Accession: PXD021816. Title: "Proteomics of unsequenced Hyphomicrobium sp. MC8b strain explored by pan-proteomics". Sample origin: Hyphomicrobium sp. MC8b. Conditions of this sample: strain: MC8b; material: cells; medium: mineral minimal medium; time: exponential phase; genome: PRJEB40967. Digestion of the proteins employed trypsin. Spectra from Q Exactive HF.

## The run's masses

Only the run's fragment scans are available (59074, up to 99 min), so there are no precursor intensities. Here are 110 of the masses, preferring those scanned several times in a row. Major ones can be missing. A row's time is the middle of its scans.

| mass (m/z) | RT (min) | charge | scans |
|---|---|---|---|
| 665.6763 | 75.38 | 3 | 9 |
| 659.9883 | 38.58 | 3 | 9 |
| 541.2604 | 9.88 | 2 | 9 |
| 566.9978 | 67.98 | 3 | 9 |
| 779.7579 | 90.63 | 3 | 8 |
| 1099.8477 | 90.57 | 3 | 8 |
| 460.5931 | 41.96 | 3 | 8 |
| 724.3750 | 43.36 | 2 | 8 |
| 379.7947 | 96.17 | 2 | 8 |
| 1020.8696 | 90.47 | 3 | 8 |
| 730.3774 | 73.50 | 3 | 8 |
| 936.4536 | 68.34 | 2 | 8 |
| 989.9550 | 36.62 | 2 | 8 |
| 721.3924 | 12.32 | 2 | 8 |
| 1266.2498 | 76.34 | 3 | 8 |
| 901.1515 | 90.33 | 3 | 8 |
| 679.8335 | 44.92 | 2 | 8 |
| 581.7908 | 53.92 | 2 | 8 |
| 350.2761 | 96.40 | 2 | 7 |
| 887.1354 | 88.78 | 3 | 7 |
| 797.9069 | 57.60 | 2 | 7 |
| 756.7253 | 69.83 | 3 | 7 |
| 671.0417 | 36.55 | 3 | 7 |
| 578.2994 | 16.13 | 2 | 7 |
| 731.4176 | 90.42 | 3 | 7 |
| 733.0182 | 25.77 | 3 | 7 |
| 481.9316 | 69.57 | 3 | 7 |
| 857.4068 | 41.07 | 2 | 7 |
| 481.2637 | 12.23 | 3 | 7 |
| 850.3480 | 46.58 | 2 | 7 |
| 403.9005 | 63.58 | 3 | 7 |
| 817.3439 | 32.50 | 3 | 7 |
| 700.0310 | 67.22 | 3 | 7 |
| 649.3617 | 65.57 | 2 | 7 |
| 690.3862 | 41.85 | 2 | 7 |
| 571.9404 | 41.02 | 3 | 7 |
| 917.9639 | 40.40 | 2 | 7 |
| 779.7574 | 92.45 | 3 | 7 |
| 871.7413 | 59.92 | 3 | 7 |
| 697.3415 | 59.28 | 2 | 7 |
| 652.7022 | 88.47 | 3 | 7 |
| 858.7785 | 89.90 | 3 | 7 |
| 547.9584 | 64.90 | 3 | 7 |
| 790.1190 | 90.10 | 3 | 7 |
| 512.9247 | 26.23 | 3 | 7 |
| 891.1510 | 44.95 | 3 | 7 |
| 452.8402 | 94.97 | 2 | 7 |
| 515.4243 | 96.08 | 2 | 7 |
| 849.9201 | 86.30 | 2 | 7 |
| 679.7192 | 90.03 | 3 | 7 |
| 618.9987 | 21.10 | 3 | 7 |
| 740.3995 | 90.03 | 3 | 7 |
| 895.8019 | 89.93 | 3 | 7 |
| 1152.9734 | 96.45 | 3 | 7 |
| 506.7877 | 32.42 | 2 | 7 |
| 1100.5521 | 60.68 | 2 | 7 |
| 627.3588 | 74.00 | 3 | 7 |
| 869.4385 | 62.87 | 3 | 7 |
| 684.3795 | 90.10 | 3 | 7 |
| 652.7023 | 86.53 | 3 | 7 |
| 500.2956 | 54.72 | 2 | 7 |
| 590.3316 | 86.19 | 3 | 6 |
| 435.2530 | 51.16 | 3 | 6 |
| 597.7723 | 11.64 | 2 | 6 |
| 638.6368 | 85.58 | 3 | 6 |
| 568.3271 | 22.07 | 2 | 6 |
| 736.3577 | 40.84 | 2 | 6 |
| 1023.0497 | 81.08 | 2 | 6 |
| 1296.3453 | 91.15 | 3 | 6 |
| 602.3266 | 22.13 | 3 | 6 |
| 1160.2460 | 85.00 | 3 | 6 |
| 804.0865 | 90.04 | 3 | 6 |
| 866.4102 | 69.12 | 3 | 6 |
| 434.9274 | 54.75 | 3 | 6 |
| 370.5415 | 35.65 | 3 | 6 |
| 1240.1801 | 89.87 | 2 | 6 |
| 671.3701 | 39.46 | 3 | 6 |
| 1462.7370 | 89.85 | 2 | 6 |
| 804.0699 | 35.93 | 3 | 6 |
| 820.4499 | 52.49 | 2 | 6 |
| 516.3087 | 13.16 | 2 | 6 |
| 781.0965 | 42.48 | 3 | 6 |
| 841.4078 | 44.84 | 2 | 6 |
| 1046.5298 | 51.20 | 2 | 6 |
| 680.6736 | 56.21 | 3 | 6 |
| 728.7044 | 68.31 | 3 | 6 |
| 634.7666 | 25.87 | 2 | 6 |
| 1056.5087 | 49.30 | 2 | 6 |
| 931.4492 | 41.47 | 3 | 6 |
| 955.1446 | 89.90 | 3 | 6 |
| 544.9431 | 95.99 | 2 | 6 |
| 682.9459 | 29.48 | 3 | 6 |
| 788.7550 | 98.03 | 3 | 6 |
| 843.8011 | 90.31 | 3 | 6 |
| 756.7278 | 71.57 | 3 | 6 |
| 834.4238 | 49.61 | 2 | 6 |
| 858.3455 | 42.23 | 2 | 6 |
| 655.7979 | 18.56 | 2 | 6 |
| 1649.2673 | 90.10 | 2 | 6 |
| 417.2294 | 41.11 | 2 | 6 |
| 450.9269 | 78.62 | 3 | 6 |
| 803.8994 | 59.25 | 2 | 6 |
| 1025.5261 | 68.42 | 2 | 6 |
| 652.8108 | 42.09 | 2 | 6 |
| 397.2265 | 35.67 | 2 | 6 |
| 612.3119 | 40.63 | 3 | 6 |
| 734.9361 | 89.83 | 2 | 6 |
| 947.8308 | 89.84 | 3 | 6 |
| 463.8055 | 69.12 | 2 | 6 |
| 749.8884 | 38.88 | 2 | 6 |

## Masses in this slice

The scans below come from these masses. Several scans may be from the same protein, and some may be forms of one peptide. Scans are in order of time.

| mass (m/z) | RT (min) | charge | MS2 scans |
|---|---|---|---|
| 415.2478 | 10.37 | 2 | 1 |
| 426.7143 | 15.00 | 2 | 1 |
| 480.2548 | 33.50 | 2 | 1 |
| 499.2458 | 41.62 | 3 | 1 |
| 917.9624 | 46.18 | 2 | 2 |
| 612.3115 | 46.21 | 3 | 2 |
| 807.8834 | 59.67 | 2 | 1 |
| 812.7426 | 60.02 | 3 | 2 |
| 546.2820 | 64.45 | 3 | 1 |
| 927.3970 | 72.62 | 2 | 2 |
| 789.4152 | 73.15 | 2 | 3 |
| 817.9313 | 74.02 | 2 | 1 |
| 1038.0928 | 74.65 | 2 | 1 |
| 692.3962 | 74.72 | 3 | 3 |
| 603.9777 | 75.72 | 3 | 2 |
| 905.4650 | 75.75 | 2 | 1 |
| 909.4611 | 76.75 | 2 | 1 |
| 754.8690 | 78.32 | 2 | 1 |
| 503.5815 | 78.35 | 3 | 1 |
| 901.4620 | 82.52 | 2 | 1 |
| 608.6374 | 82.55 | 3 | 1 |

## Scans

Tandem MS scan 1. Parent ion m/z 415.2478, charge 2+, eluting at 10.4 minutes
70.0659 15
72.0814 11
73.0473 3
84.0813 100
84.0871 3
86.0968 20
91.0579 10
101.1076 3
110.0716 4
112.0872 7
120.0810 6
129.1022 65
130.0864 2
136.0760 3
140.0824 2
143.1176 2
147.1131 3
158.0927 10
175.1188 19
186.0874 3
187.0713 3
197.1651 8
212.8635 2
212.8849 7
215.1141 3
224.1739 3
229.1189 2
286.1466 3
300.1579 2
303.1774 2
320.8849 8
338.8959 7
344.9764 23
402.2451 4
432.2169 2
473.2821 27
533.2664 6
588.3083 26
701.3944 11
Proposed sequence: KLDAVAGR
ID confidence: 0.99
Source protein: S-methyl-5'-thioadenosine phosphorylase (mtnP, N0B5S9, Hyphomicrobium denitrificans)
Interpreted peaks: 72.0814 = immonium V | 84.0813 = immonium K-NH3 | 86.0968 = immonium L/I | 101.1076 = a1 | 112.0872 = immonium R-NH3 | 158.0927 = y1-NH3 | 175.1188 = y1 | 215.1141 = y2-NH3 | 224.1739 = b2-H2O | 303.1774 = y3 | 402.2451 = y4 | 473.2821 = y5 | 588.3083 = y6 | 701.3944 = y7

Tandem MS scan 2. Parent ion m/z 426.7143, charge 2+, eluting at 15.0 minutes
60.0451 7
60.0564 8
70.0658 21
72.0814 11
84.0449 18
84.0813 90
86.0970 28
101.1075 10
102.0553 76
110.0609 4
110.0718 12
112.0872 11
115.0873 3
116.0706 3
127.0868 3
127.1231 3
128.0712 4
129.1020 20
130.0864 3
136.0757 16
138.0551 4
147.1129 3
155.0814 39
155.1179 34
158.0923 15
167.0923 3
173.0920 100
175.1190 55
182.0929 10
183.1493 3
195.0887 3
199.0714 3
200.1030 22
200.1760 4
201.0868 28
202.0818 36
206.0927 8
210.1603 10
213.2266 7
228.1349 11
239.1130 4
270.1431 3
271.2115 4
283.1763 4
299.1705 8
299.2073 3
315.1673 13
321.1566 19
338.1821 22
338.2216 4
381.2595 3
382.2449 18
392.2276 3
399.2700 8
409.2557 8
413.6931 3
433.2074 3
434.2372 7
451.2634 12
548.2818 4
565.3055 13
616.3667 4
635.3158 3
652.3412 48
Proposed sequence: AESNLYR
ID confidence: 0.98
Source protein: S-methyl-5'-thioadenosine phosphorylase (mtnP, N0B5S9, Hyphomicrobium denitrificans)
Interpreted peaks: 60.0451 = immonium S | 84.0449 = immonium E-H2O | 86.0970 = immonium L/I | 102.0553 = immonium E | 112.0872 = immonium R-NH3 | 136.0757 = immonium Y | 158.0923 = y1-NH3 | 173.0920 = a2 | 175.1190 = y1 | 201.0868 = b2 | 315.1673 = int. SNL | 321.1566 = y2-NH3 | 338.1821 = y2 | 434.2372 = y3-NH3 | 451.2634 = y3 | 548.2818 = y4-NH3 | 565.3055 = y4 | 635.3158 = y5-NH3 | 652.3412 = y5

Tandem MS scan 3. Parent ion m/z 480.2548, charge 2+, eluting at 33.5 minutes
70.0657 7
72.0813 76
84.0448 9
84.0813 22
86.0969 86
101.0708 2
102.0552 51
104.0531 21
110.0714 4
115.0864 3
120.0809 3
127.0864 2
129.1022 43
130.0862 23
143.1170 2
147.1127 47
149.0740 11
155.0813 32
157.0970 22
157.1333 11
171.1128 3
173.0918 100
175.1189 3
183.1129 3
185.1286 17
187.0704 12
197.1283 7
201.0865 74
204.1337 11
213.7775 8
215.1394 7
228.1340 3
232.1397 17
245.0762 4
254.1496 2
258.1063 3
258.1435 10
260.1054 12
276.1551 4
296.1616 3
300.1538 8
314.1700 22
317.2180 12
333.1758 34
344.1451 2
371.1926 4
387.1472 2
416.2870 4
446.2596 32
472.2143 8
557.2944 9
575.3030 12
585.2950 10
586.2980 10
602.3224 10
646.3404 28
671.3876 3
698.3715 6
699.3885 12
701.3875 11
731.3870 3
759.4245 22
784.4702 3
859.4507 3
Proposed sequence: AELAELGEK
ID confidence: 0.99
Source protein: a variant or close relative of Phasin domain-containing protein (HYPDE_24398, N0B943, Hyphomicrobium denitrificans)
Interpreted peaks: 84.0448 = immonium E-H2O | 84.0813 = immonium K-NH3 | 86.0969 = immonium L/I | 102.0552 = immonium E | 129.1022 = y1-H2O | 130.0862 = y1-NH3 | 143.1170 = int. LG-CO | 147.1127 = y1 | 157.1333 = int. LA-CO | 171.1128 = int. LG | 173.0918 = a2 | 185.1286 = int. LA | 187.0704 = int. GE | 201.0865 = b2 | 258.1435 = y2-H2O | 276.1551 = y2 | 296.1616 = b3-H2O | 300.1538 = int. ELG | 314.1700 = b3 | 333.1758 = y3 | 371.1926 = int. AELG | 446.2596 = y4 | 557.2944 = y5-H2O | 575.3030 = y5 | 646.3404 = y6 | 759.4245 = y7

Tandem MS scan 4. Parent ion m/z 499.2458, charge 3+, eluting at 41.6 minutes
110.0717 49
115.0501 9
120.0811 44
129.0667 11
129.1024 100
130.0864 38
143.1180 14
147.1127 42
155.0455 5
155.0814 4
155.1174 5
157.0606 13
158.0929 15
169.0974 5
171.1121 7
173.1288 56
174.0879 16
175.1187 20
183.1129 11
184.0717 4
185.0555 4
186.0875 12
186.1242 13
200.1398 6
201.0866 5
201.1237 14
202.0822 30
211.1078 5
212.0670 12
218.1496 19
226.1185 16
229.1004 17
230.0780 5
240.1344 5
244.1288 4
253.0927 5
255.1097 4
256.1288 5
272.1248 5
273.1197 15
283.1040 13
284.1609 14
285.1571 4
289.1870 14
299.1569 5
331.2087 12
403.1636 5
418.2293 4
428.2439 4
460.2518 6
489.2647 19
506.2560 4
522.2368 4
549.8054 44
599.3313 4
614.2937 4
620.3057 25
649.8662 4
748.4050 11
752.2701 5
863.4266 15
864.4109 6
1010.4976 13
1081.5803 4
Proposed sequence: NSNAVFDKMAEAAK
ID confidence: 0.95
Source protein: Phasin domain-containing protein (HYPDE_24398, N0B943, Hyphomicrobium denitrificans)
Interpreted peaks: 120.0811 = immonium F | 129.1024 = y1-H2O | 130.0864 = y1-NH3 | 147.1127 = y1 | 174.0879 = a2 | 184.0717 = b2-H2O | 185.0555 = b2-NH3 | 200.1398 = y2-H2O | 201.1237 = y2-NH3 | 202.0822 = b2 | 218.1496 = y2 | 255.1097 = int. SNA-H2O | 272.1248 = int. AEA | 273.1197 = int. SNA | 285.1571 = int. NAV | 289.1870 = y3 | 403.1636 = int. MAEA | 418.2293 = y4 | 489.2647 = y5 | 522.2368 = int. FDKM | 620.3057 = y6 | 748.4050 = y7 | 863.4266 = y8 | 1010.4976 = y9

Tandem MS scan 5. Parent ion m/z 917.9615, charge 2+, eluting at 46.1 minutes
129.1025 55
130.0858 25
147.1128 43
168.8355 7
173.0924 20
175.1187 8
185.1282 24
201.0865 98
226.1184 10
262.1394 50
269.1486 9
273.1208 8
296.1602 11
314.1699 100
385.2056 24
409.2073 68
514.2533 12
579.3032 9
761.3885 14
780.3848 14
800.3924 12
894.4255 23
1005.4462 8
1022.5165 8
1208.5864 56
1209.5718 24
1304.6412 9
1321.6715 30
Against scan 3, the neutral mass is about 875.41 Da heavier. Shared peaks include that scan's b2, b3 and y1. Moved by the same mass: scan 3's y3 to 1208.5864 (y11 here), y4 to 1321.6715 (y12 here).
Proposed sequence: AELAELGEKNSNAVFDK
ID confidence: 0.99
Source protein: a variant or close relative of Phasin domain-containing protein (HYPDE_24398, N0B943, Hyphomicrobium denitrificans)
Interpreted peaks: 129.1025 = y1-H2O | 130.0858 = y1-NH3 | 147.1128 = y1 | 173.0924 = a2 | 185.1282 = int. LA | 201.0865 = b2 | 262.1394 = y2 | 273.1208 = int. SNA | 296.1602 = b3-H2O | 314.1699 = b3 | 385.2056 = b4 | 409.2073 = y3 | 514.2533 = b5 | 579.3032 = y5 | 761.3885 = y14²⁺ | 780.3848 = y7 | 894.4255 = y8 | 1022.5165 = y9 | 1208.5864 = y11 | 1304.6412 = y12-NH3 | 1321.6715 = y12

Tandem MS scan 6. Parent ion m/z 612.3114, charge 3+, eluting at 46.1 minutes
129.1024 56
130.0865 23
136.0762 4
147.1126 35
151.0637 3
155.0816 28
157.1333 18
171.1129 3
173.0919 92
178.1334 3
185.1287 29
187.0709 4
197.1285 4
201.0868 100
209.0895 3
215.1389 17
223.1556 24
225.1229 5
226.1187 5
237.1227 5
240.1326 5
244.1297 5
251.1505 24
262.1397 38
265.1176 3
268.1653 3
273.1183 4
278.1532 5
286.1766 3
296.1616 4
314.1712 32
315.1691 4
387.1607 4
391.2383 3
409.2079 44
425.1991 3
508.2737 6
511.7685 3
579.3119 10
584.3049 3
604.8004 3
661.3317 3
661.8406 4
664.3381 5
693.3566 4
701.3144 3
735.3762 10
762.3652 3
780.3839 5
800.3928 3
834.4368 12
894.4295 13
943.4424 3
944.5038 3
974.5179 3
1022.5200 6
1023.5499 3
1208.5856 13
The same neutral mass as scan 5, in a different charge state and at about the same time. Recurring here: scan 5's y1, y2, y3, y5, y7, y8, y9 and y11.
Proposed sequence: AELAELGEKNSNAVFDK
ID confidence: 0.99
Source protein: a variant or close relative of Phasin domain-containing protein (HYPDE_24398, N0B943, Hyphomicrobium denitrificans)
Interpreted peaks: 129.1024 = y1-H2O | 130.0865 = y1-NH3 | 147.1126 = y1 | 157.1333 = int. LA-CO | 171.1129 = int. LG | 173.0919 = a2 | 185.1287 = int. LA | 187.0709 = int. GE | 201.0868 = b2 | 244.1297 = y2-H2O | 262.1397 = y2 | 273.1183 = int. SNA | 286.1766 = a3 | 296.1616 = b3-H2O | 314.1712 = b3 | 387.1607 = int. NSNA | 409.2079 = y3 | 508.2737 = y4 | 511.7685 = y9²⁺ | 579.3119 = y5 | 604.8004 = y11²⁺ | 661.3317 = y12²⁺ | 664.3381 = b13²⁺ | 693.3566 = y6 | 762.3652 = y7-H2O | 780.3839 = y7 | 894.4295 = y8 | 1022.5200 = y9 | 1208.5856 = y11

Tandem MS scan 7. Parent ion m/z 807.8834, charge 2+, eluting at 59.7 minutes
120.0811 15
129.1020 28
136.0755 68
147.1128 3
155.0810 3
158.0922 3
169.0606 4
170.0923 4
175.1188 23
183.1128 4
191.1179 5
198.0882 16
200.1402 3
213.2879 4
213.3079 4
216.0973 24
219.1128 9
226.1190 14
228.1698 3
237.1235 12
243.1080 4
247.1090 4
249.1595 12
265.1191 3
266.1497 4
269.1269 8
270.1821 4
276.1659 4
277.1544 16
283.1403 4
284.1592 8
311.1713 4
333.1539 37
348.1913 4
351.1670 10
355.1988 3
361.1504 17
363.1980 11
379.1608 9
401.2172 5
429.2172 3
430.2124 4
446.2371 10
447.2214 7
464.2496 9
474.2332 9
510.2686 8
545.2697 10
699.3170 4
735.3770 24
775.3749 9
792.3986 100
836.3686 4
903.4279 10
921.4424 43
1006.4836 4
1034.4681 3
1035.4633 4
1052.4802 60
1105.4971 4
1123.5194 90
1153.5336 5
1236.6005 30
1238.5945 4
Proposed sequence: GGTYLAMEGPQFSTR
ID confidence: 0.99
Source protein: S-methyl-5'-thioadenosine phosphorylase (mtnP, N0B5S9, Hyphomicrobium denitrificans)
Interpreted peaks: 120.0811 = immonium F | 136.0755 = immonium Y | 155.0810 = int. GP | 158.0922 = y1-NH3 | 175.1188 = y1 | 198.0882 = b3-H2O | 216.0973 = b3 | 226.1190 = int. PQ | 237.1235 = int. TY-CO | 247.1090 = int. TY-H2O | 249.1595 = int. YL-CO | 265.1191 = int. TY | 276.1659 = y2 | 277.1544 = int. YL | 283.1403 = int. GPQ | 348.1913 = int. YLA | 351.1670 = a4 | 361.1504 = b4-H2O | 363.1980 = y3 | 379.1608 = b4 | 474.2332 = b5-H2O | 510.2686 = y4 | 545.2697 = b6-H2O | 735.3770 = y6 | 775.3749 = y7-NH3 | 792.3986 = y7 | 903.4279 = y8-H2O | 921.4424 = y8 | 1034.4681 = y9-H2O | 1035.4633 = y9-NH3 | 1052.4802 = y9 | 1105.4971 = b11 | 1123.5194 = y10 | 1236.6005 = y11

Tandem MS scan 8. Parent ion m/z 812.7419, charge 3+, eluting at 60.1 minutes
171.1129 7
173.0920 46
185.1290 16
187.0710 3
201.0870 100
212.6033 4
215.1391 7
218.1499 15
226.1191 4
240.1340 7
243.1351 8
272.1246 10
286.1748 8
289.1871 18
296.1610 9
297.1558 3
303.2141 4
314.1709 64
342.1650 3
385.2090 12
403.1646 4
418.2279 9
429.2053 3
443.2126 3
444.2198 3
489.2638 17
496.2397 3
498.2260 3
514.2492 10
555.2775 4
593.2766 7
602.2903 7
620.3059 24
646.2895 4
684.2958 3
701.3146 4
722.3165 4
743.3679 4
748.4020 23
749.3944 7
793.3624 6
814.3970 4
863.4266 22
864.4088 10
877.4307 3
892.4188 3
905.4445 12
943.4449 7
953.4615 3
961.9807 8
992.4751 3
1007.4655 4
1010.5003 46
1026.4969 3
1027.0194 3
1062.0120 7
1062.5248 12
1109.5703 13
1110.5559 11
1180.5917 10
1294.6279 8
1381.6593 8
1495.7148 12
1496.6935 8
Relative to scan 6, this peptide measures about 601.29 Da heavier. Shared peaks include scan 6's b2 and b3. Moved by the same mass: scan 6's y1 to 748.4020 (y7 here), y2 to 863.4266 (y8 here), y3 to 1010.5003 (y9 here), y4 to 1109.5703 (y10 here), y5 to 1180.5917 (y11 here).
Proposed sequence: AELAELGEKNSNAVFDKMAEAAK
ID confidence: 0.99
Source protein: a variant or close relative of Phasin domain-containing protein (HYPDE_24398, N0B943, Hyphomicrobium denitrificans)
Interpreted peaks: 171.1129 = int. LG | 173.0920 = a2 | 185.1290 = int. LA | 187.0710 = int. GE | 201.0870 = b2 | 215.1391 = int. EL-CO | 218.1499 = y2 | 243.1351 = int. EL | 272.1246 = int. AEA | 286.1748 = a3 | 289.1871 = y3 | 296.1610 = b3-H2O | 314.1709 = b3 | 385.2090 = b4 | 403.1646 = int. MAEA | 418.2279 = y4 | 429.2053 = int. GEKN | 443.2126 = int. ELAE | 444.2198 = int. KNSN | 489.2638 = y5 | 496.2397 = b5-H2O | 514.2492 = b5 | 555.2775 = y10²⁺ | 602.2903 = y6-H2O | 620.3059 = y6 | 748.4020 = y7 | 863.4266 = y8 | 905.4445 = y17²⁺ | 953.4615 = y18-NH3²⁺ | 961.9807 = y18²⁺ | 992.4751 = y9-H2O | 1010.5003 = y9 | 1026.4969 = y19²⁺ | 1062.0120 = y20²⁺ | 1109.5703 = y10 | 1180.5917 = y11 | 1294.6279 = y12 | 1381.6593 = y13 | 1495.7148 = y14

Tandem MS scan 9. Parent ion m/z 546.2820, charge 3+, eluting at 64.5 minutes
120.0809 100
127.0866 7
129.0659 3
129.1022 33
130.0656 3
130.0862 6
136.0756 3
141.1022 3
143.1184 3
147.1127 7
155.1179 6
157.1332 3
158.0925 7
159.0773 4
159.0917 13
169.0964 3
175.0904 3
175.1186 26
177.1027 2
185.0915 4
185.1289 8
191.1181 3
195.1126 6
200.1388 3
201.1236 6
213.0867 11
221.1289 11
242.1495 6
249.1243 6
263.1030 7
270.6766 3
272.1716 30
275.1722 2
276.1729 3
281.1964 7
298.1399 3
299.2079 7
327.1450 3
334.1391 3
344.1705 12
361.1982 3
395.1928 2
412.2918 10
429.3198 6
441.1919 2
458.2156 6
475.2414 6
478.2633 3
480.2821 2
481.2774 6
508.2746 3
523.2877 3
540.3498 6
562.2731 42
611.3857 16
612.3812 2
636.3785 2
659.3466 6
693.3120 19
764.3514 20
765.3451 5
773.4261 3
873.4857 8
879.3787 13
Proposed sequence: KAVIQAFDAMSNWR
ID confidence: 0.99
Source protein: Phasin domain-containing protein (HYPDE_24398, N0B943, Hyphomicrobium denitrificans)
Interpreted peaks: 120.0809 = immonium F | 141.1022 = b3-H2O²⁺ | 158.0925 = y1-NH3 | 159.0917 = immonium W | 175.1186 = y1 | 200.1388 = b2 | 242.1495 = int. IQ | 263.1030 = int. FD | 270.6766 = b5²⁺ | 281.1964 = b3-H2O | 299.2079 = b3 | 334.1391 = int. AFD | 344.1705 = y2-NH3 | 361.1982 = y2 | 412.2918 = b4 | 458.2156 = y3-NH3 | 475.2414 = y3 | 540.3498 = b5 | 562.2731 = y4 | 611.3857 = b6 | 693.3120 = y5 | 764.3514 = y6 | 873.4857 = b8 | 879.3787 = y7

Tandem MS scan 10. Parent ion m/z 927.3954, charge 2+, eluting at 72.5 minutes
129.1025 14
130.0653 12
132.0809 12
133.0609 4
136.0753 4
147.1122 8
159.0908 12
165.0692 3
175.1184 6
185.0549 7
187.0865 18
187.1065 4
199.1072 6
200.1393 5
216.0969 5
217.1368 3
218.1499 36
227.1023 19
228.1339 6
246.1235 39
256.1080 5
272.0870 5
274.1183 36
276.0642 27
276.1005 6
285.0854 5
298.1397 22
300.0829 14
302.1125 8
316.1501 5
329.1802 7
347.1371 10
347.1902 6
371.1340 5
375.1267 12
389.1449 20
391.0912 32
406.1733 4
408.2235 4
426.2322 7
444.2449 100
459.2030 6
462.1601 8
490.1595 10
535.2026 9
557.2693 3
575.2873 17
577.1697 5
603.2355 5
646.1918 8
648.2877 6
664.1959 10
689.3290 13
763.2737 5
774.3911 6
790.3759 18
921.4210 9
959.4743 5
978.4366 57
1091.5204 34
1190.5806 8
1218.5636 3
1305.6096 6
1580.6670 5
Proposed sequence: SWDC[Carbamidomethyl]DVIGMTNMPEAK
ID confidence: 0.99
Source protein: S-methyl-5'-thioadenosine phosphorylase (mtnP, N0B5S9, Hyphomicrobium denitrificans)
Interpreted peaks: 129.1025 = y1-H2O | 147.1122 = y1 | 159.0908 = immonium W | 199.1072 = int. PE-CO | 200.1393 = y2-H2O | 216.0969 = int. TN | 218.1499 = y2 | 227.1023 = int. PE | 246.1235 = a2 | 256.1080 = b2-H2O | 274.1183 = b2 | 276.0642 = int. DC[Carbamidomethyl] | 298.1397 = int. PEA | 302.1125 = int. WD | 329.1802 = y3-H2O | 347.1371 = int. MTN | 347.1902 = y3 | 371.1340 = b3-H2O | 389.1449 = b3 | 391.0912 = int. DC[Carbamidomethyl]D | 426.2322 = y4-H2O | 444.2449 = y4 | 490.1595 = int. DC[Carbamidomethyl]DV | 557.2693 = y5-H2O | 575.2873 = y5 | 577.1697 = int. WDC[Carbamidomethyl]D | 646.1918 = b5-H2O | 664.1959 = b5 | 689.3290 = y6 | 763.2737 = b6 | 790.3759 = y7 | 921.4210 = y8 | 978.4366 = y9 | 1091.5204 = y10 | 1190.5806 = y11 | 1305.6096 = y12 | 1580.6670 = y14

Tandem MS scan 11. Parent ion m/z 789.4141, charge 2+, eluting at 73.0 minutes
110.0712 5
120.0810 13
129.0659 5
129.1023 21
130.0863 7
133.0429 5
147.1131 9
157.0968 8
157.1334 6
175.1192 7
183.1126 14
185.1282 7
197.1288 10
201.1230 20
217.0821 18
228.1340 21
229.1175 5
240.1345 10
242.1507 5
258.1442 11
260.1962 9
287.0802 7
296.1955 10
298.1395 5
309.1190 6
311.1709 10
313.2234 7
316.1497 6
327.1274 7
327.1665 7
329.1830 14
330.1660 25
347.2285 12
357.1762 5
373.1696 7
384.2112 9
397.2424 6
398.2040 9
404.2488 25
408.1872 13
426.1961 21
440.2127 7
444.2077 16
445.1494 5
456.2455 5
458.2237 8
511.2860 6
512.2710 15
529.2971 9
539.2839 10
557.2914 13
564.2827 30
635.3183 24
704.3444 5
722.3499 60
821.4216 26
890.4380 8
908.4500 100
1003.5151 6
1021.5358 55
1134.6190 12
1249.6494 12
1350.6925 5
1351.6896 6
Proposed sequence: not identified

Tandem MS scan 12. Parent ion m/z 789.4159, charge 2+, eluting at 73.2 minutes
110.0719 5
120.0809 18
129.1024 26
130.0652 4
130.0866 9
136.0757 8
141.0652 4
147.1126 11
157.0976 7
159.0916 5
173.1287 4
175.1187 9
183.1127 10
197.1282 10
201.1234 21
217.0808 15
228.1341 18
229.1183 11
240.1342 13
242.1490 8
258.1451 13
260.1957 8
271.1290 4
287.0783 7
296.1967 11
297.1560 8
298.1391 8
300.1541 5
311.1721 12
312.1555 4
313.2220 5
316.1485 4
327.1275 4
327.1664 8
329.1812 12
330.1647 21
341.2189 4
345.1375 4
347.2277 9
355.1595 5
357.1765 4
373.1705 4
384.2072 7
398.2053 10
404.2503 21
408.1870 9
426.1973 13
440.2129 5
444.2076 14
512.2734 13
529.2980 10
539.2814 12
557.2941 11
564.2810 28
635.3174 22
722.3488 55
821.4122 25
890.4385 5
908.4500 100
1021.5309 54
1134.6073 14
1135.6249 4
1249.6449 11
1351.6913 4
Proposed sequence: AGVTDLVSVSAC[Propionamide]GSLK
ID confidence: 0.70
Source protein: S-methyl-5'-thioadenosine phosphorylase (mtnP, N0B5S9, Hyphomicrobium denitrificans), if the peptide is right
Interpreted peaks: 129.1024 = y1-H2O | 130.0866 = y1-NH3 | 147.1126 = y1 | 228.1341 = b3 | 240.1342 = int. GVT-H2O | 258.1451 = int. GVT | 260.1957 = y2 | 298.1391 = int. VTD-H2O | 311.1721 = b4-H2O | 312.1555 = int. TDL-H2O | 316.1485 = int. VTD | 329.1812 = b4 | 330.1647 = int. TDL | 347.2277 = y3 | 373.1705 = int. GVTD | 404.2503 = y4 | 426.1973 = b5-H2O | 444.2076 = b5 | 529.2980 = a6 | 539.2814 = b6-H2O | 557.2941 = b6 | 1021.5309 = y10 | 1134.6073 = y11 | 1249.6449 = y12

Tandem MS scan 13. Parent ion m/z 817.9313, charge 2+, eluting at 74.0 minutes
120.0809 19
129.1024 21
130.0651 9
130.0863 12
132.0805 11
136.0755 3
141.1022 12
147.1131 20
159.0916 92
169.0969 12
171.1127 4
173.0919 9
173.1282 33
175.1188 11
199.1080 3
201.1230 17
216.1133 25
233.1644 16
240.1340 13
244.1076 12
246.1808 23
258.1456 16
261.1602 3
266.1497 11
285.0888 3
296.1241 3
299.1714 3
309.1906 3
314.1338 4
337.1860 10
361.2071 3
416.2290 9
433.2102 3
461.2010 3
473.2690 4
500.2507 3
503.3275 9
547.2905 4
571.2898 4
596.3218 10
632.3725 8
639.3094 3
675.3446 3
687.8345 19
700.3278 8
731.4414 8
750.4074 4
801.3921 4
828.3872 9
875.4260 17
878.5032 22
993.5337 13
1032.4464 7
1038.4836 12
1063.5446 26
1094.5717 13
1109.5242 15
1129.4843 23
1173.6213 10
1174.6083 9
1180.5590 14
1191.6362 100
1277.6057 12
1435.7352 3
Proposed sequence: SLGWPTDFVELSRK
ID confidence: 0.99
Source protein: Phasin domain-containing protein (HYPDE_24398, N0B943, Hyphomicrobium denitrificans)
Interpreted peaks: 120.0809 = immonium F | 129.1024 = y1-H2O | 130.0863 = y1-NH3 | 147.1131 = y1 | 159.0916 = immonium W | 171.1127 = int. LG | 173.1282 = a2 | 199.1080 = int. PT | 201.1230 = b2 | 216.1133 = int. GW-CO | 240.1340 = b3-H2O | 244.1076 = int. GW | 258.1456 = b3 | 296.1241 = int. PTD-H2O | 314.1338 = int. PTD | 461.2010 = int. PTDF | 503.3275 = y4 | 596.3218 = y10²⁺ | 632.3725 = y5 | 731.4414 = y6 | 878.5032 = y7 | 993.5337 = y8 | 1094.5717 = y9 | 1173.6213 = y10-H2O | 1174.6083 = y10-NH3 | 1191.6362 = y10

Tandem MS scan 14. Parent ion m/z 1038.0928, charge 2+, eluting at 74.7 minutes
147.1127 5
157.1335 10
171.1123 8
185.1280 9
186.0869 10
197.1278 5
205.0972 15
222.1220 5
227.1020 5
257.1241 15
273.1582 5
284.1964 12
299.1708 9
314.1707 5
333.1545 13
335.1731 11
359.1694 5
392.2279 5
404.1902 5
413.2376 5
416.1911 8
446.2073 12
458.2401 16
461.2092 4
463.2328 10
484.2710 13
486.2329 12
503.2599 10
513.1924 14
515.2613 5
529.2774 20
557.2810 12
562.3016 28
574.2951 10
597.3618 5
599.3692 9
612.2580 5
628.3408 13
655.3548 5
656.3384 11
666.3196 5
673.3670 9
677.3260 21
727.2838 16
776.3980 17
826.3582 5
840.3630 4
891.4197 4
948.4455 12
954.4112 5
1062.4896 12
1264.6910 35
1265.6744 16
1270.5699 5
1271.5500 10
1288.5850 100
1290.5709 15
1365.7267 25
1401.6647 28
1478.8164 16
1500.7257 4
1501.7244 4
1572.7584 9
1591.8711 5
Proposed sequence: ALEVAIITPPEARDPELLK
ID confidence: 0.99
Source protein: S-methyl-5'-thioadenosine phosphorylase (mtnP, N0B5S9, Hyphomicrobium denitrificans)
Interpreted peaks: 147.1127 = y1 | 157.1335 = a2 | 185.1280 = b2 | 314.1707 = b3 | 413.2376 = b4 | 484.2710 = b5 | 597.3618 = b6 | 599.3692 = y5 | 1264.6910 = y11 | 1365.7267 = y12 | 1478.8164 = y13

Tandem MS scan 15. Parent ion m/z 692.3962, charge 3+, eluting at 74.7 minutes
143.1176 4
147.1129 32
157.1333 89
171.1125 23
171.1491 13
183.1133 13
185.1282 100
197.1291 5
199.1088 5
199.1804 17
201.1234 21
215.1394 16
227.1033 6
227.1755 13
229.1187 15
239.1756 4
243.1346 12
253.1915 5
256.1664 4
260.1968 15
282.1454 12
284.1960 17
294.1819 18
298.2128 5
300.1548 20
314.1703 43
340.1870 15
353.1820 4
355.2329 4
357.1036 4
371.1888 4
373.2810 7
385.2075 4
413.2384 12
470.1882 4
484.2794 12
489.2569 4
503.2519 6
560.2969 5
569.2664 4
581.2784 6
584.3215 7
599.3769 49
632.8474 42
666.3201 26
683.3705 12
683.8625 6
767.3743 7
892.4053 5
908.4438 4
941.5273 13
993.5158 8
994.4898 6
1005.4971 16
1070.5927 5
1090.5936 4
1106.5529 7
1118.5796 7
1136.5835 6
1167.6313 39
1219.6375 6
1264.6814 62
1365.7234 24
The same neutral mass as scan 14, at another charge and at about the same time. Shared peaks include scan 14's b2, b3, b4, b5, y1, y5, y11 and y12.
Proposed sequence: ALEVAIITPPEARDPELLK
ID confidence: 0.99
Source protein: S-methyl-5'-thioadenosine phosphorylase (mtnP, N0B5S9, Hyphomicrobium denitrificans)
Interpreted peaks: 143.1176 = int. VA-CO | 147.1129 = y1 | 157.1333 = a2 | 171.1125 = int. VA | 185.1282 = b2 | 197.1291 = int. IT-H2O | 199.1088 = int. TP | 199.1804 = int. II-CO | 201.1234 = int. EV-CO | 215.1394 = int. IT | 227.1033 = int. PE | 227.1755 = int. II | 229.1187 = int. EV | 243.1346 = int. LE | 260.1968 = y2 | 282.1454 = int. EVA-H2O | 284.1960 = int. VAI | 298.2128 = int. AII | 300.1548 = int. EVA | 314.1703 = b3 | 340.1870 = int. PEL | 373.2810 = y3 | 413.2384 = b4 | 484.2794 = b5 | 569.2664 = int. PEARD | 584.3215 = y10²⁺ | 599.3769 = y5 | 632.8474 = y11²⁺ | 666.3201 = int. PPEARD | 683.3705 = y12²⁺ | 1070.5927 = y9 | 1167.6313 = y10 | 1264.6814 = y11 | 1365.7234 = y12

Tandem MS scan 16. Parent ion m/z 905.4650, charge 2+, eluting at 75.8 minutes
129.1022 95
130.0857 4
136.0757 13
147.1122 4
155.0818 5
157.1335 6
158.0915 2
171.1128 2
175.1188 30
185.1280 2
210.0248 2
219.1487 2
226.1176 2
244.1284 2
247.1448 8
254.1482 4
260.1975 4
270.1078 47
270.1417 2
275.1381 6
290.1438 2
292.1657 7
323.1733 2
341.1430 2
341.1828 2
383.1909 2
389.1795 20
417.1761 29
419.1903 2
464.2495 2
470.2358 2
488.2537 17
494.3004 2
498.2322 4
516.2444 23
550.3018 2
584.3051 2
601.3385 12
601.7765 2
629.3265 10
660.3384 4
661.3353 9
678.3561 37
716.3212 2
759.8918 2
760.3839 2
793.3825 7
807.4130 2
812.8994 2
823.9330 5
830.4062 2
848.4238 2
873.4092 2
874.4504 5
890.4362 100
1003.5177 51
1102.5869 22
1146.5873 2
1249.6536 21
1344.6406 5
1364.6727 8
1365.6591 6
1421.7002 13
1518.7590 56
Proposed sequence: YKPGDFVLPDQFIDR
ID confidence: 0.99
Source protein: S-methyl-5'-thioadenosine phosphorylase (mtnP, N0B5S9, Hyphomicrobium denitrificans)
Interpreted peaks: 136.0757 = immonium Y | 155.0818 = int. PG | 158.0915 = y1-NH3 | 175.1188 = y1 | 219.1487 = int. FV-CO | 247.1448 = int. FV | 270.1078 = int. PGD | 275.1381 = b2-NH3 | 290.1438 = y2 | 292.1657 = b2 | 341.1430 = int. PDQ | 417.1761 = int. PGDF | 419.1903 = int. GDFV | 516.2444 = int. PGDFV | 550.3018 = y4 | 629.3265 = int. PGDFVL | 660.3384 = y5-H2O | 661.3353 = y5-NH3 | 678.3561 = y5 | 716.3212 = int. PDQFID | 759.8918 = y13²⁺ | 793.3825 = y6 | 807.4130 = b7 | 823.9330 = y14²⁺ | 873.4092 = y7-NH3 | 890.4362 = y7 | 1003.5177 = y8 | 1102.5869 = y9 | 1249.6536 = y10 | 1364.6727 = y11 | 1421.7002 = y12 | 1518.7590 = y13

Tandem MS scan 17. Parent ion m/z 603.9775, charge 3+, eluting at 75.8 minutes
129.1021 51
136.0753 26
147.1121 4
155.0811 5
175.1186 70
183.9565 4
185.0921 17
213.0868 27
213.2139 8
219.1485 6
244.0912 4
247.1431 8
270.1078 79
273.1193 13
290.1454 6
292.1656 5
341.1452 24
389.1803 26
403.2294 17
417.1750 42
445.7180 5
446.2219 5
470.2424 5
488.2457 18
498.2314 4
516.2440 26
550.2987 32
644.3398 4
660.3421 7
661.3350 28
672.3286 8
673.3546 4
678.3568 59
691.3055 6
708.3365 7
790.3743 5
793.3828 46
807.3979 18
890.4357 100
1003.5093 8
Same neutral mass as scan 16, at another charge and at about the same time. Recurring here: that scan's b7, y1, y2, y4, y5, y6, y7 and y8.
Proposed sequence: YKPGDFVLPDQFIDR
ID confidence: 0.98
Source protein: S-methyl-5'-thioadenosine phosphorylase (mtnP, N0B5S9, Hyphomicrobium denitrificans)
Interpreted peaks: 136.0753 = immonium Y | 155.0811 = int. PG | 175.1186 = y1 | 185.0921 = int. PD-CO | 213.0868 = int. PD | 219.1485 = int. FV-CO | 244.0912 = int. DQ | 247.1431 = int. FV | 270.1078 = int. PGD | 273.1193 = y2-NH3 | 290.1454 = y2 | 292.1656 = b2 | 341.1452 = int. PDQ | 403.2294 = y3 | 417.1750 = int. PGDF | 445.7180 = y7²⁺ | 446.2219 = y7²⁺ 13C | 516.2440 = int. PGDFV | 550.2987 = y4 | 660.3421 = y5-H2O | 661.3350 = y5-NH3 | 678.3568 = y5 | 691.3055 = b6-NH3 | 708.3365 = b6 | 790.3743 = b7-NH3 | 793.3828 = y6 | 807.3979 = b7 | 890.4357 = y7 | 1003.5093 = y8

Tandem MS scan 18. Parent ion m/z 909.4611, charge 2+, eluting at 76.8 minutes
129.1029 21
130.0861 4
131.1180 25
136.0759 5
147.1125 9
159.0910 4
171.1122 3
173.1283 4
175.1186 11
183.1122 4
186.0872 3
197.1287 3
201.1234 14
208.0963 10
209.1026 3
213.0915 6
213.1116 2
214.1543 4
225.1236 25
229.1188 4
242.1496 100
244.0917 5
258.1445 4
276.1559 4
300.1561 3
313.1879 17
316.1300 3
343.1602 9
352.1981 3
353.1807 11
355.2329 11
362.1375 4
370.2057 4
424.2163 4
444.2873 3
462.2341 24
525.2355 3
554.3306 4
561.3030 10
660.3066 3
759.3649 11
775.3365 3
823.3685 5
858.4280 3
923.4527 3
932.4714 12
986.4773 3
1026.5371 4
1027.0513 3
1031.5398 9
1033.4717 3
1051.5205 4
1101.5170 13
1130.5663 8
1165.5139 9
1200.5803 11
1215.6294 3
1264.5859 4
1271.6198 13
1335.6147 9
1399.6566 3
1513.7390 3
Proposed sequence: LQLQAVDQVM[Oxidation]DVWEK
ID confidence: 0.99
Source protein: Phasin domain-containing protein (HYPDE_24398, N0B943, Hyphomicrobium denitrificans)
Interpreted peaks: 129.1029 = y1-H2O | 130.0861 = y1-NH3 | 147.1125 = y1 | 159.0910 = immonium W | 171.1122 = int. AV | 214.1543 = a2 | 225.1236 = b2-NH3 | 242.1496 = b2 | 244.0917 = int. DQ | 258.1445 = y2-H2O | 276.1559 = y2 | 313.1879 = int. LQA | 316.1300 = int. WE | 343.1602 = int. VDQ | 355.2329 = b3 | 362.1375 = int. VM[Oxidation]D | 370.2057 = int. QLQ | 462.2341 = y3 | 554.3306 = b5 | 561.3030 = y4 | 759.3649 = y6-CH4SO | 823.3685 = y6 | 1033.4717 = y8-NH3 | 1101.5170 = y9-CH4SO | 1165.5139 = y9 | 1200.5803 = y10-CH4SO | 1264.5859 = y10 | 1271.6198 = y11-CH4SO | 1335.6147 = y11

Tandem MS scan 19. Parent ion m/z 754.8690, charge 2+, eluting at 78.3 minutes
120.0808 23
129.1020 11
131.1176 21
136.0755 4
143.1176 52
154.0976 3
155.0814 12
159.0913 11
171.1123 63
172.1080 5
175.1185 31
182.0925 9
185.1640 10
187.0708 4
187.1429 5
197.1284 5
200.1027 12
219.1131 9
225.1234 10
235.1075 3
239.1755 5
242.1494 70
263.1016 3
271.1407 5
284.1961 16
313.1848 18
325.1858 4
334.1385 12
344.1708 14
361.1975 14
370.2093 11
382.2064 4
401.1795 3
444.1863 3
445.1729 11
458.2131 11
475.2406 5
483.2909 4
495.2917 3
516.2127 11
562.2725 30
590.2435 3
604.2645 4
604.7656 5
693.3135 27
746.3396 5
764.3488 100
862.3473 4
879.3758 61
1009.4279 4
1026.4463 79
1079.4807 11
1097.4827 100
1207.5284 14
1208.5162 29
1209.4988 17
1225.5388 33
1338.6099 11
Compared with scan 9, the neutral mass is about 128.10 Da lighter. The peaks in common include scan 9's y1, y2, y3, y4, y5, y6 and y7. Moved by the same mass: scan 9's b3 to 171.1123 (b2 here), b4 to 284.1961 (b3 here), b6 to 483.2909 (b5 here).
Proposed sequence: AVIQAFDAMSNWR
ID confidence: 0.99
Source protein: Phasin domain-containing protein (HYPDE_24398, N0B943, Hyphomicrobium denitrificans)
Interpreted peaks: 120.0808 = immonium F | 143.1176 = a2 | 159.0913 = immonium W | 171.1123 = b2 | 172.1080 = int. QA-CO | 175.1185 = y1 | 187.0708 = int. DA | 200.1027 = int. QA | 219.1131 = int. AF | 235.1075 = int. FD-CO | 242.1494 = int. IQ | 263.1016 = int. FD | 284.1961 = b3 | 313.1848 = int. IQA | 334.1385 = int. AFD | 344.1708 = y2-NH3 | 361.1975 = y2 | 458.2131 = y3-NH3 | 475.2406 = y3 | 483.2909 = b5 | 562.2725 = y4 | 604.2645 = y10-H2O²⁺ | 604.7656 = y10-NH3²⁺ | 693.3135 = y5 | 746.3396 = y6-H2O | 764.3488 = y6 | 862.3473 = y7-NH3 | 879.3758 = y7 | 1026.4463 = y8 | 1097.4827 = y9 | 1207.5284 = y10-H2O | 1208.5162 = y10-NH3 | 1225.5388 = y10

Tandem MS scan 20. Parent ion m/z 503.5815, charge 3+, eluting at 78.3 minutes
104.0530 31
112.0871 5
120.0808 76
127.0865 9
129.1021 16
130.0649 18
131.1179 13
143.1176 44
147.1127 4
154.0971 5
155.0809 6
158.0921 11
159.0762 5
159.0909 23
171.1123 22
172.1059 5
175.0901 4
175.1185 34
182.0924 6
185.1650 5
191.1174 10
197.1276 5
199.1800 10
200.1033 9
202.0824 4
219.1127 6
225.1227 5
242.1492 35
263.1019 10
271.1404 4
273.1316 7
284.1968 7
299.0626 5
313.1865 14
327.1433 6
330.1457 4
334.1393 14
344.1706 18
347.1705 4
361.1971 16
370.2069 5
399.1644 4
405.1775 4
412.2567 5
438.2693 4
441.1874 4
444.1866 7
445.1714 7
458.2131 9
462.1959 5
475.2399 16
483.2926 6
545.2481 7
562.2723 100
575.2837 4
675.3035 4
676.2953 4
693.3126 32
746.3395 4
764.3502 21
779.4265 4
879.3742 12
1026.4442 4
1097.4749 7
Same neutral mass as scan 19, at another charge and at about the same time. Recurring here: scan 19's y2, y3, y4, y5, y6, y7, y8 and y9.
Proposed sequence: AVIQAFDAMSNWR
ID confidence: 0.99
Source protein: Phasin domain-containing protein (HYPDE_24398, N0B943, Hyphomicrobium denitrificans)
Interpreted peaks: 104.0530 = immonium M | 112.0871 = immonium R-NH3 | 120.0808 = immonium F | 143.1176 = a2 | 158.0921 = y1-NH3 | 159.0909 = immonium W | 171.1123 = b2 | 172.1059 = int. QA-CO | 175.1185 = y1 | 191.1174 = int. AF-CO | 200.1033 = int. QA | 202.0824 = int. SN | 219.1127 = int. AF | 242.1492 = int. IQ | 263.1019 = int. FD | 284.1968 = b3 | 313.1865 = int. IQA | 334.1393 = int. AFD | 344.1706 = y2-NH3 | 347.1705 = int. QAF | 361.1971 = y2 | 405.1775 = int. AFDA | 412.2567 = b4 | 458.2131 = y3-NH3 | 462.1959 = int. QAFD | 475.2399 = y3 | 483.2926 = b5 | 545.2481 = y4-NH3 | 562.2723 = y4 | 675.3035 = y5-H2O | 693.3126 = y5 | 746.3395 = y6-H2O | 764.3502 = y6 | 879.3742 = y7 | 1026.4442 = y8 | 1097.4749 = y9

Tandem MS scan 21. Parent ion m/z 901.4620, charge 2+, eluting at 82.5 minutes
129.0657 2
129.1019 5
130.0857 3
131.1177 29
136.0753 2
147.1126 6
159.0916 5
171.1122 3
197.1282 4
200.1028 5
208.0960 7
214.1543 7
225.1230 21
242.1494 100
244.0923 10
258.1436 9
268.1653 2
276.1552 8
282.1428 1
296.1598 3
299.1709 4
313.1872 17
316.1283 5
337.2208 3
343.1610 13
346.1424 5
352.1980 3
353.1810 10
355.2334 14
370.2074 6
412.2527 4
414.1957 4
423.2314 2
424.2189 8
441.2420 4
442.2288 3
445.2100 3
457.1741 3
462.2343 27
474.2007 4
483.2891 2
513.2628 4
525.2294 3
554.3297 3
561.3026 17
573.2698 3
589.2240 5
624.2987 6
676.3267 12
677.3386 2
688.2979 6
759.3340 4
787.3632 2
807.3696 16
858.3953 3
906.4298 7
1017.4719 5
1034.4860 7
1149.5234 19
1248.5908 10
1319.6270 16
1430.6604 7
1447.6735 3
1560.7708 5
Relative to scan 18, this peptide measures about 16.00 Da lighter. Shared peaks include that scan's b2, b3, b5, y1, y2, y3 and y4. Moved by the same mass: that scan's y6 to 807.3696, y9 to 1149.5234, y10 to 1248.5908, y11 to 1319.6270.
Proposed sequence: LQLQAVDQVMDVWEK
ID confidence: 0.99
Source protein: Phasin domain-containing protein (HYPDE_24398, N0B943, Hyphomicrobium denitrificans)
Interpreted peaks: 129.1019 = y1-H2O | 130.0857 = y1-NH3 | 147.1126 = y1 | 159.0916 = immonium W | 171.1122 = int. AV | 200.1028 = int. QA | 214.1543 = a2 | 225.1230 = b2-NH3 | 242.1494 = b2 | 244.0923 = int. DQ | 258.1436 = y2-H2O | 276.1552 = y2 | 299.1709 = int. QAV | 313.1872 = int. LQA | 316.1283 = int. WE | 337.2208 = b3-H2O | 343.1610 = int. VDQ | 346.1424 = int. VMD | 355.2334 = b3 | 370.2074 = int. QLQ | 412.2527 = int. LQAV | 414.1957 = int. QAVD | 441.2420 = int. QLQA | 442.2288 = int. VDQV | 445.2100 = y3-NH3 | 462.2343 = y3 | 474.2007 = int. DQVM | 483.2891 = b4 | 554.3297 = b5 | 561.3026 = y4 | 676.3267 = y5 | 807.3696 = y6 | 906.4298 = y7 | 1017.4719 = y8-NH3 | 1149.5234 = y9 | 1248.5908 = y10 | 1319.6270 = y11 | 1430.6604 = y12-NH3 | 1447.6735 = y12 | 1560.7708 = y13

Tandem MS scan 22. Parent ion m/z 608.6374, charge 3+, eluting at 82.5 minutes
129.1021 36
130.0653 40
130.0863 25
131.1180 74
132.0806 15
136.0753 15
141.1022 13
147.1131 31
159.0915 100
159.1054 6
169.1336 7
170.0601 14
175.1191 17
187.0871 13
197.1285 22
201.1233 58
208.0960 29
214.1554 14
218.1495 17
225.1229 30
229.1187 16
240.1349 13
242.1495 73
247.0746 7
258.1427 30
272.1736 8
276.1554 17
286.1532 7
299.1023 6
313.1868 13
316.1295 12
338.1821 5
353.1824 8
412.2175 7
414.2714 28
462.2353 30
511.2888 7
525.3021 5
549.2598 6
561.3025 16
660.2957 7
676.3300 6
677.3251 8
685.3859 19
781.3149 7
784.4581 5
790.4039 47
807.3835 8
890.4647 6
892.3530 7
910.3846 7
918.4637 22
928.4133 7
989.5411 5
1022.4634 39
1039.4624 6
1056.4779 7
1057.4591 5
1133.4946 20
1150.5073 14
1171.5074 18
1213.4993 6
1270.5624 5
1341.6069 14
Against scan 21, the neutral mass is about 21.98 Da heavier. Shared peaks include that scan's b2, y1, y2, y3, y4 and y5. Shifted by that mass: that scan's y9 to 1171.5074, y10 to 1270.5624, y11 to 1341.6069.
Proposed sequence: LQLQAVDQVMDVWEK and a sodium ion in place of a proton (+21.982 Da), position not fixed by the fragments
ID confidence: 0.90
Source protein: Phasin domain-containing protein (HYPDE_24398, N0B943, Hyphomicrobium denitrificans)
Interpreted peaks: 129.1021 = y1-H2O | 130.0863 = y1-NH3 | 147.1131 = y1 | 159.0915 = immonium W | 214.1554 = a2 | 225.1229 = b2-NH3 | 242.1495 = b2 | 247.0746 = int. MD | 258.1427 = y2-H2O | 276.1554 = y2 | 286.1532 = int. VW | 313.1868 = int. LQA | 316.1295 = int. WE | 462.2353 = y3 | 561.3025 = y4 | 676.3300 = y5 | 790.4039 = b7 | 890.4647 = a8 | 918.4637 = b8 | 1171.5074 = y9 | 1270.5624 = y10 | 1341.6069 = y11

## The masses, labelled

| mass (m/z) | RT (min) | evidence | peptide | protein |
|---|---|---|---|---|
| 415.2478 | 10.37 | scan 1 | KLDAVAGR | mtnP |
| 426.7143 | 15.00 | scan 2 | AESNLYR | mtnP |
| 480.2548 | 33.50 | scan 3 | AELAELGEK | a variant or close relative of Phasin domain-containing protein (N0B943) |
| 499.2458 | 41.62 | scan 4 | NSNAVFDKMAEAAK | Phasin domain-containing protein (N0B943) |
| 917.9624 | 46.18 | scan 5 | AELAELGEKNSNAVFDK | a variant or close relative of Phasin domain-containing protein (N0B943) |
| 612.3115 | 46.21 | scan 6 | AELAELGEKNSNAVFDK | a variant or close relative of Phasin domain-containing protein (N0B943) |
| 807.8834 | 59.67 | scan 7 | GGTYLAMEGPQFSTR | mtnP |
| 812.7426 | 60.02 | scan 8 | AELAELGEKNSNAVFDKMAEAAK | a variant or close relative of Phasin domain-containing protein (N0B943) |
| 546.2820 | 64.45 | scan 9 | KAVIQAFDAMSNWR | Phasin domain-containing protein (N0B943) |
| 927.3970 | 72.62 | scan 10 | SWDC[Carbamidomethyl]DVIGMTNMPEAK | mtnP |
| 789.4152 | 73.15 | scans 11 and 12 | AGVTDLVSVSAC[Propionamide]GSLK (uncertain) | mtnP, if the peptide is right |
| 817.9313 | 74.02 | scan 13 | SLGWPTDFVELSRK | Phasin domain-containing protein (N0B943) |
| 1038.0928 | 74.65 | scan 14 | ALEVAIITPPEARDPELLK | mtnP |
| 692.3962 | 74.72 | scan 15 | ALEVAIITPPEARDPELLK | mtnP |
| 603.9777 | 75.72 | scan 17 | YKPGDFVLPDQFIDR | mtnP |
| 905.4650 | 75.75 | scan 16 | YKPGDFVLPDQFIDR | mtnP |
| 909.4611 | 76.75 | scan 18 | LQLQAVDQVM[Oxidation]DVWEK | Phasin domain-containing protein (N0B943) |
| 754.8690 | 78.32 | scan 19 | AVIQAFDAMSNWR | Phasin domain-containing protein (N0B943) |
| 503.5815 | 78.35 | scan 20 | AVIQAFDAMSNWR | Phasin domain-containing protein (N0B943) |
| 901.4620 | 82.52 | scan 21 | LQLQAVDQVMDVWEK | Phasin domain-containing protein (N0B943) |
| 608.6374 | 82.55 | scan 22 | LQLQAVDQVMDVWEK with a sodium ion in place of a proton (+21.982 Da); the site is not settled | Phasin domain-containing protein (N0B943) |

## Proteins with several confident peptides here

- Scans 1, 2, 7, 10, 14, 15, 16 and 17: 6 peptides of S-methyl-5'-thioadenosine phosphorylase (mtnP, N0B5S9, Hyphomicrobium denitrificans). These scans cover residues 96-110, 155-192 and 261-287 of its 290 residues. Scan 12 may belong here too.
- Scans 3, 4, 5, 6, 8, 9, 13, 18, 19, 20, 21 and 22: 8 peptides of Phasin domain-containing protein (HYPDE_24398, N0B943, Hyphomicrobium denitrificans) or of its close relatives.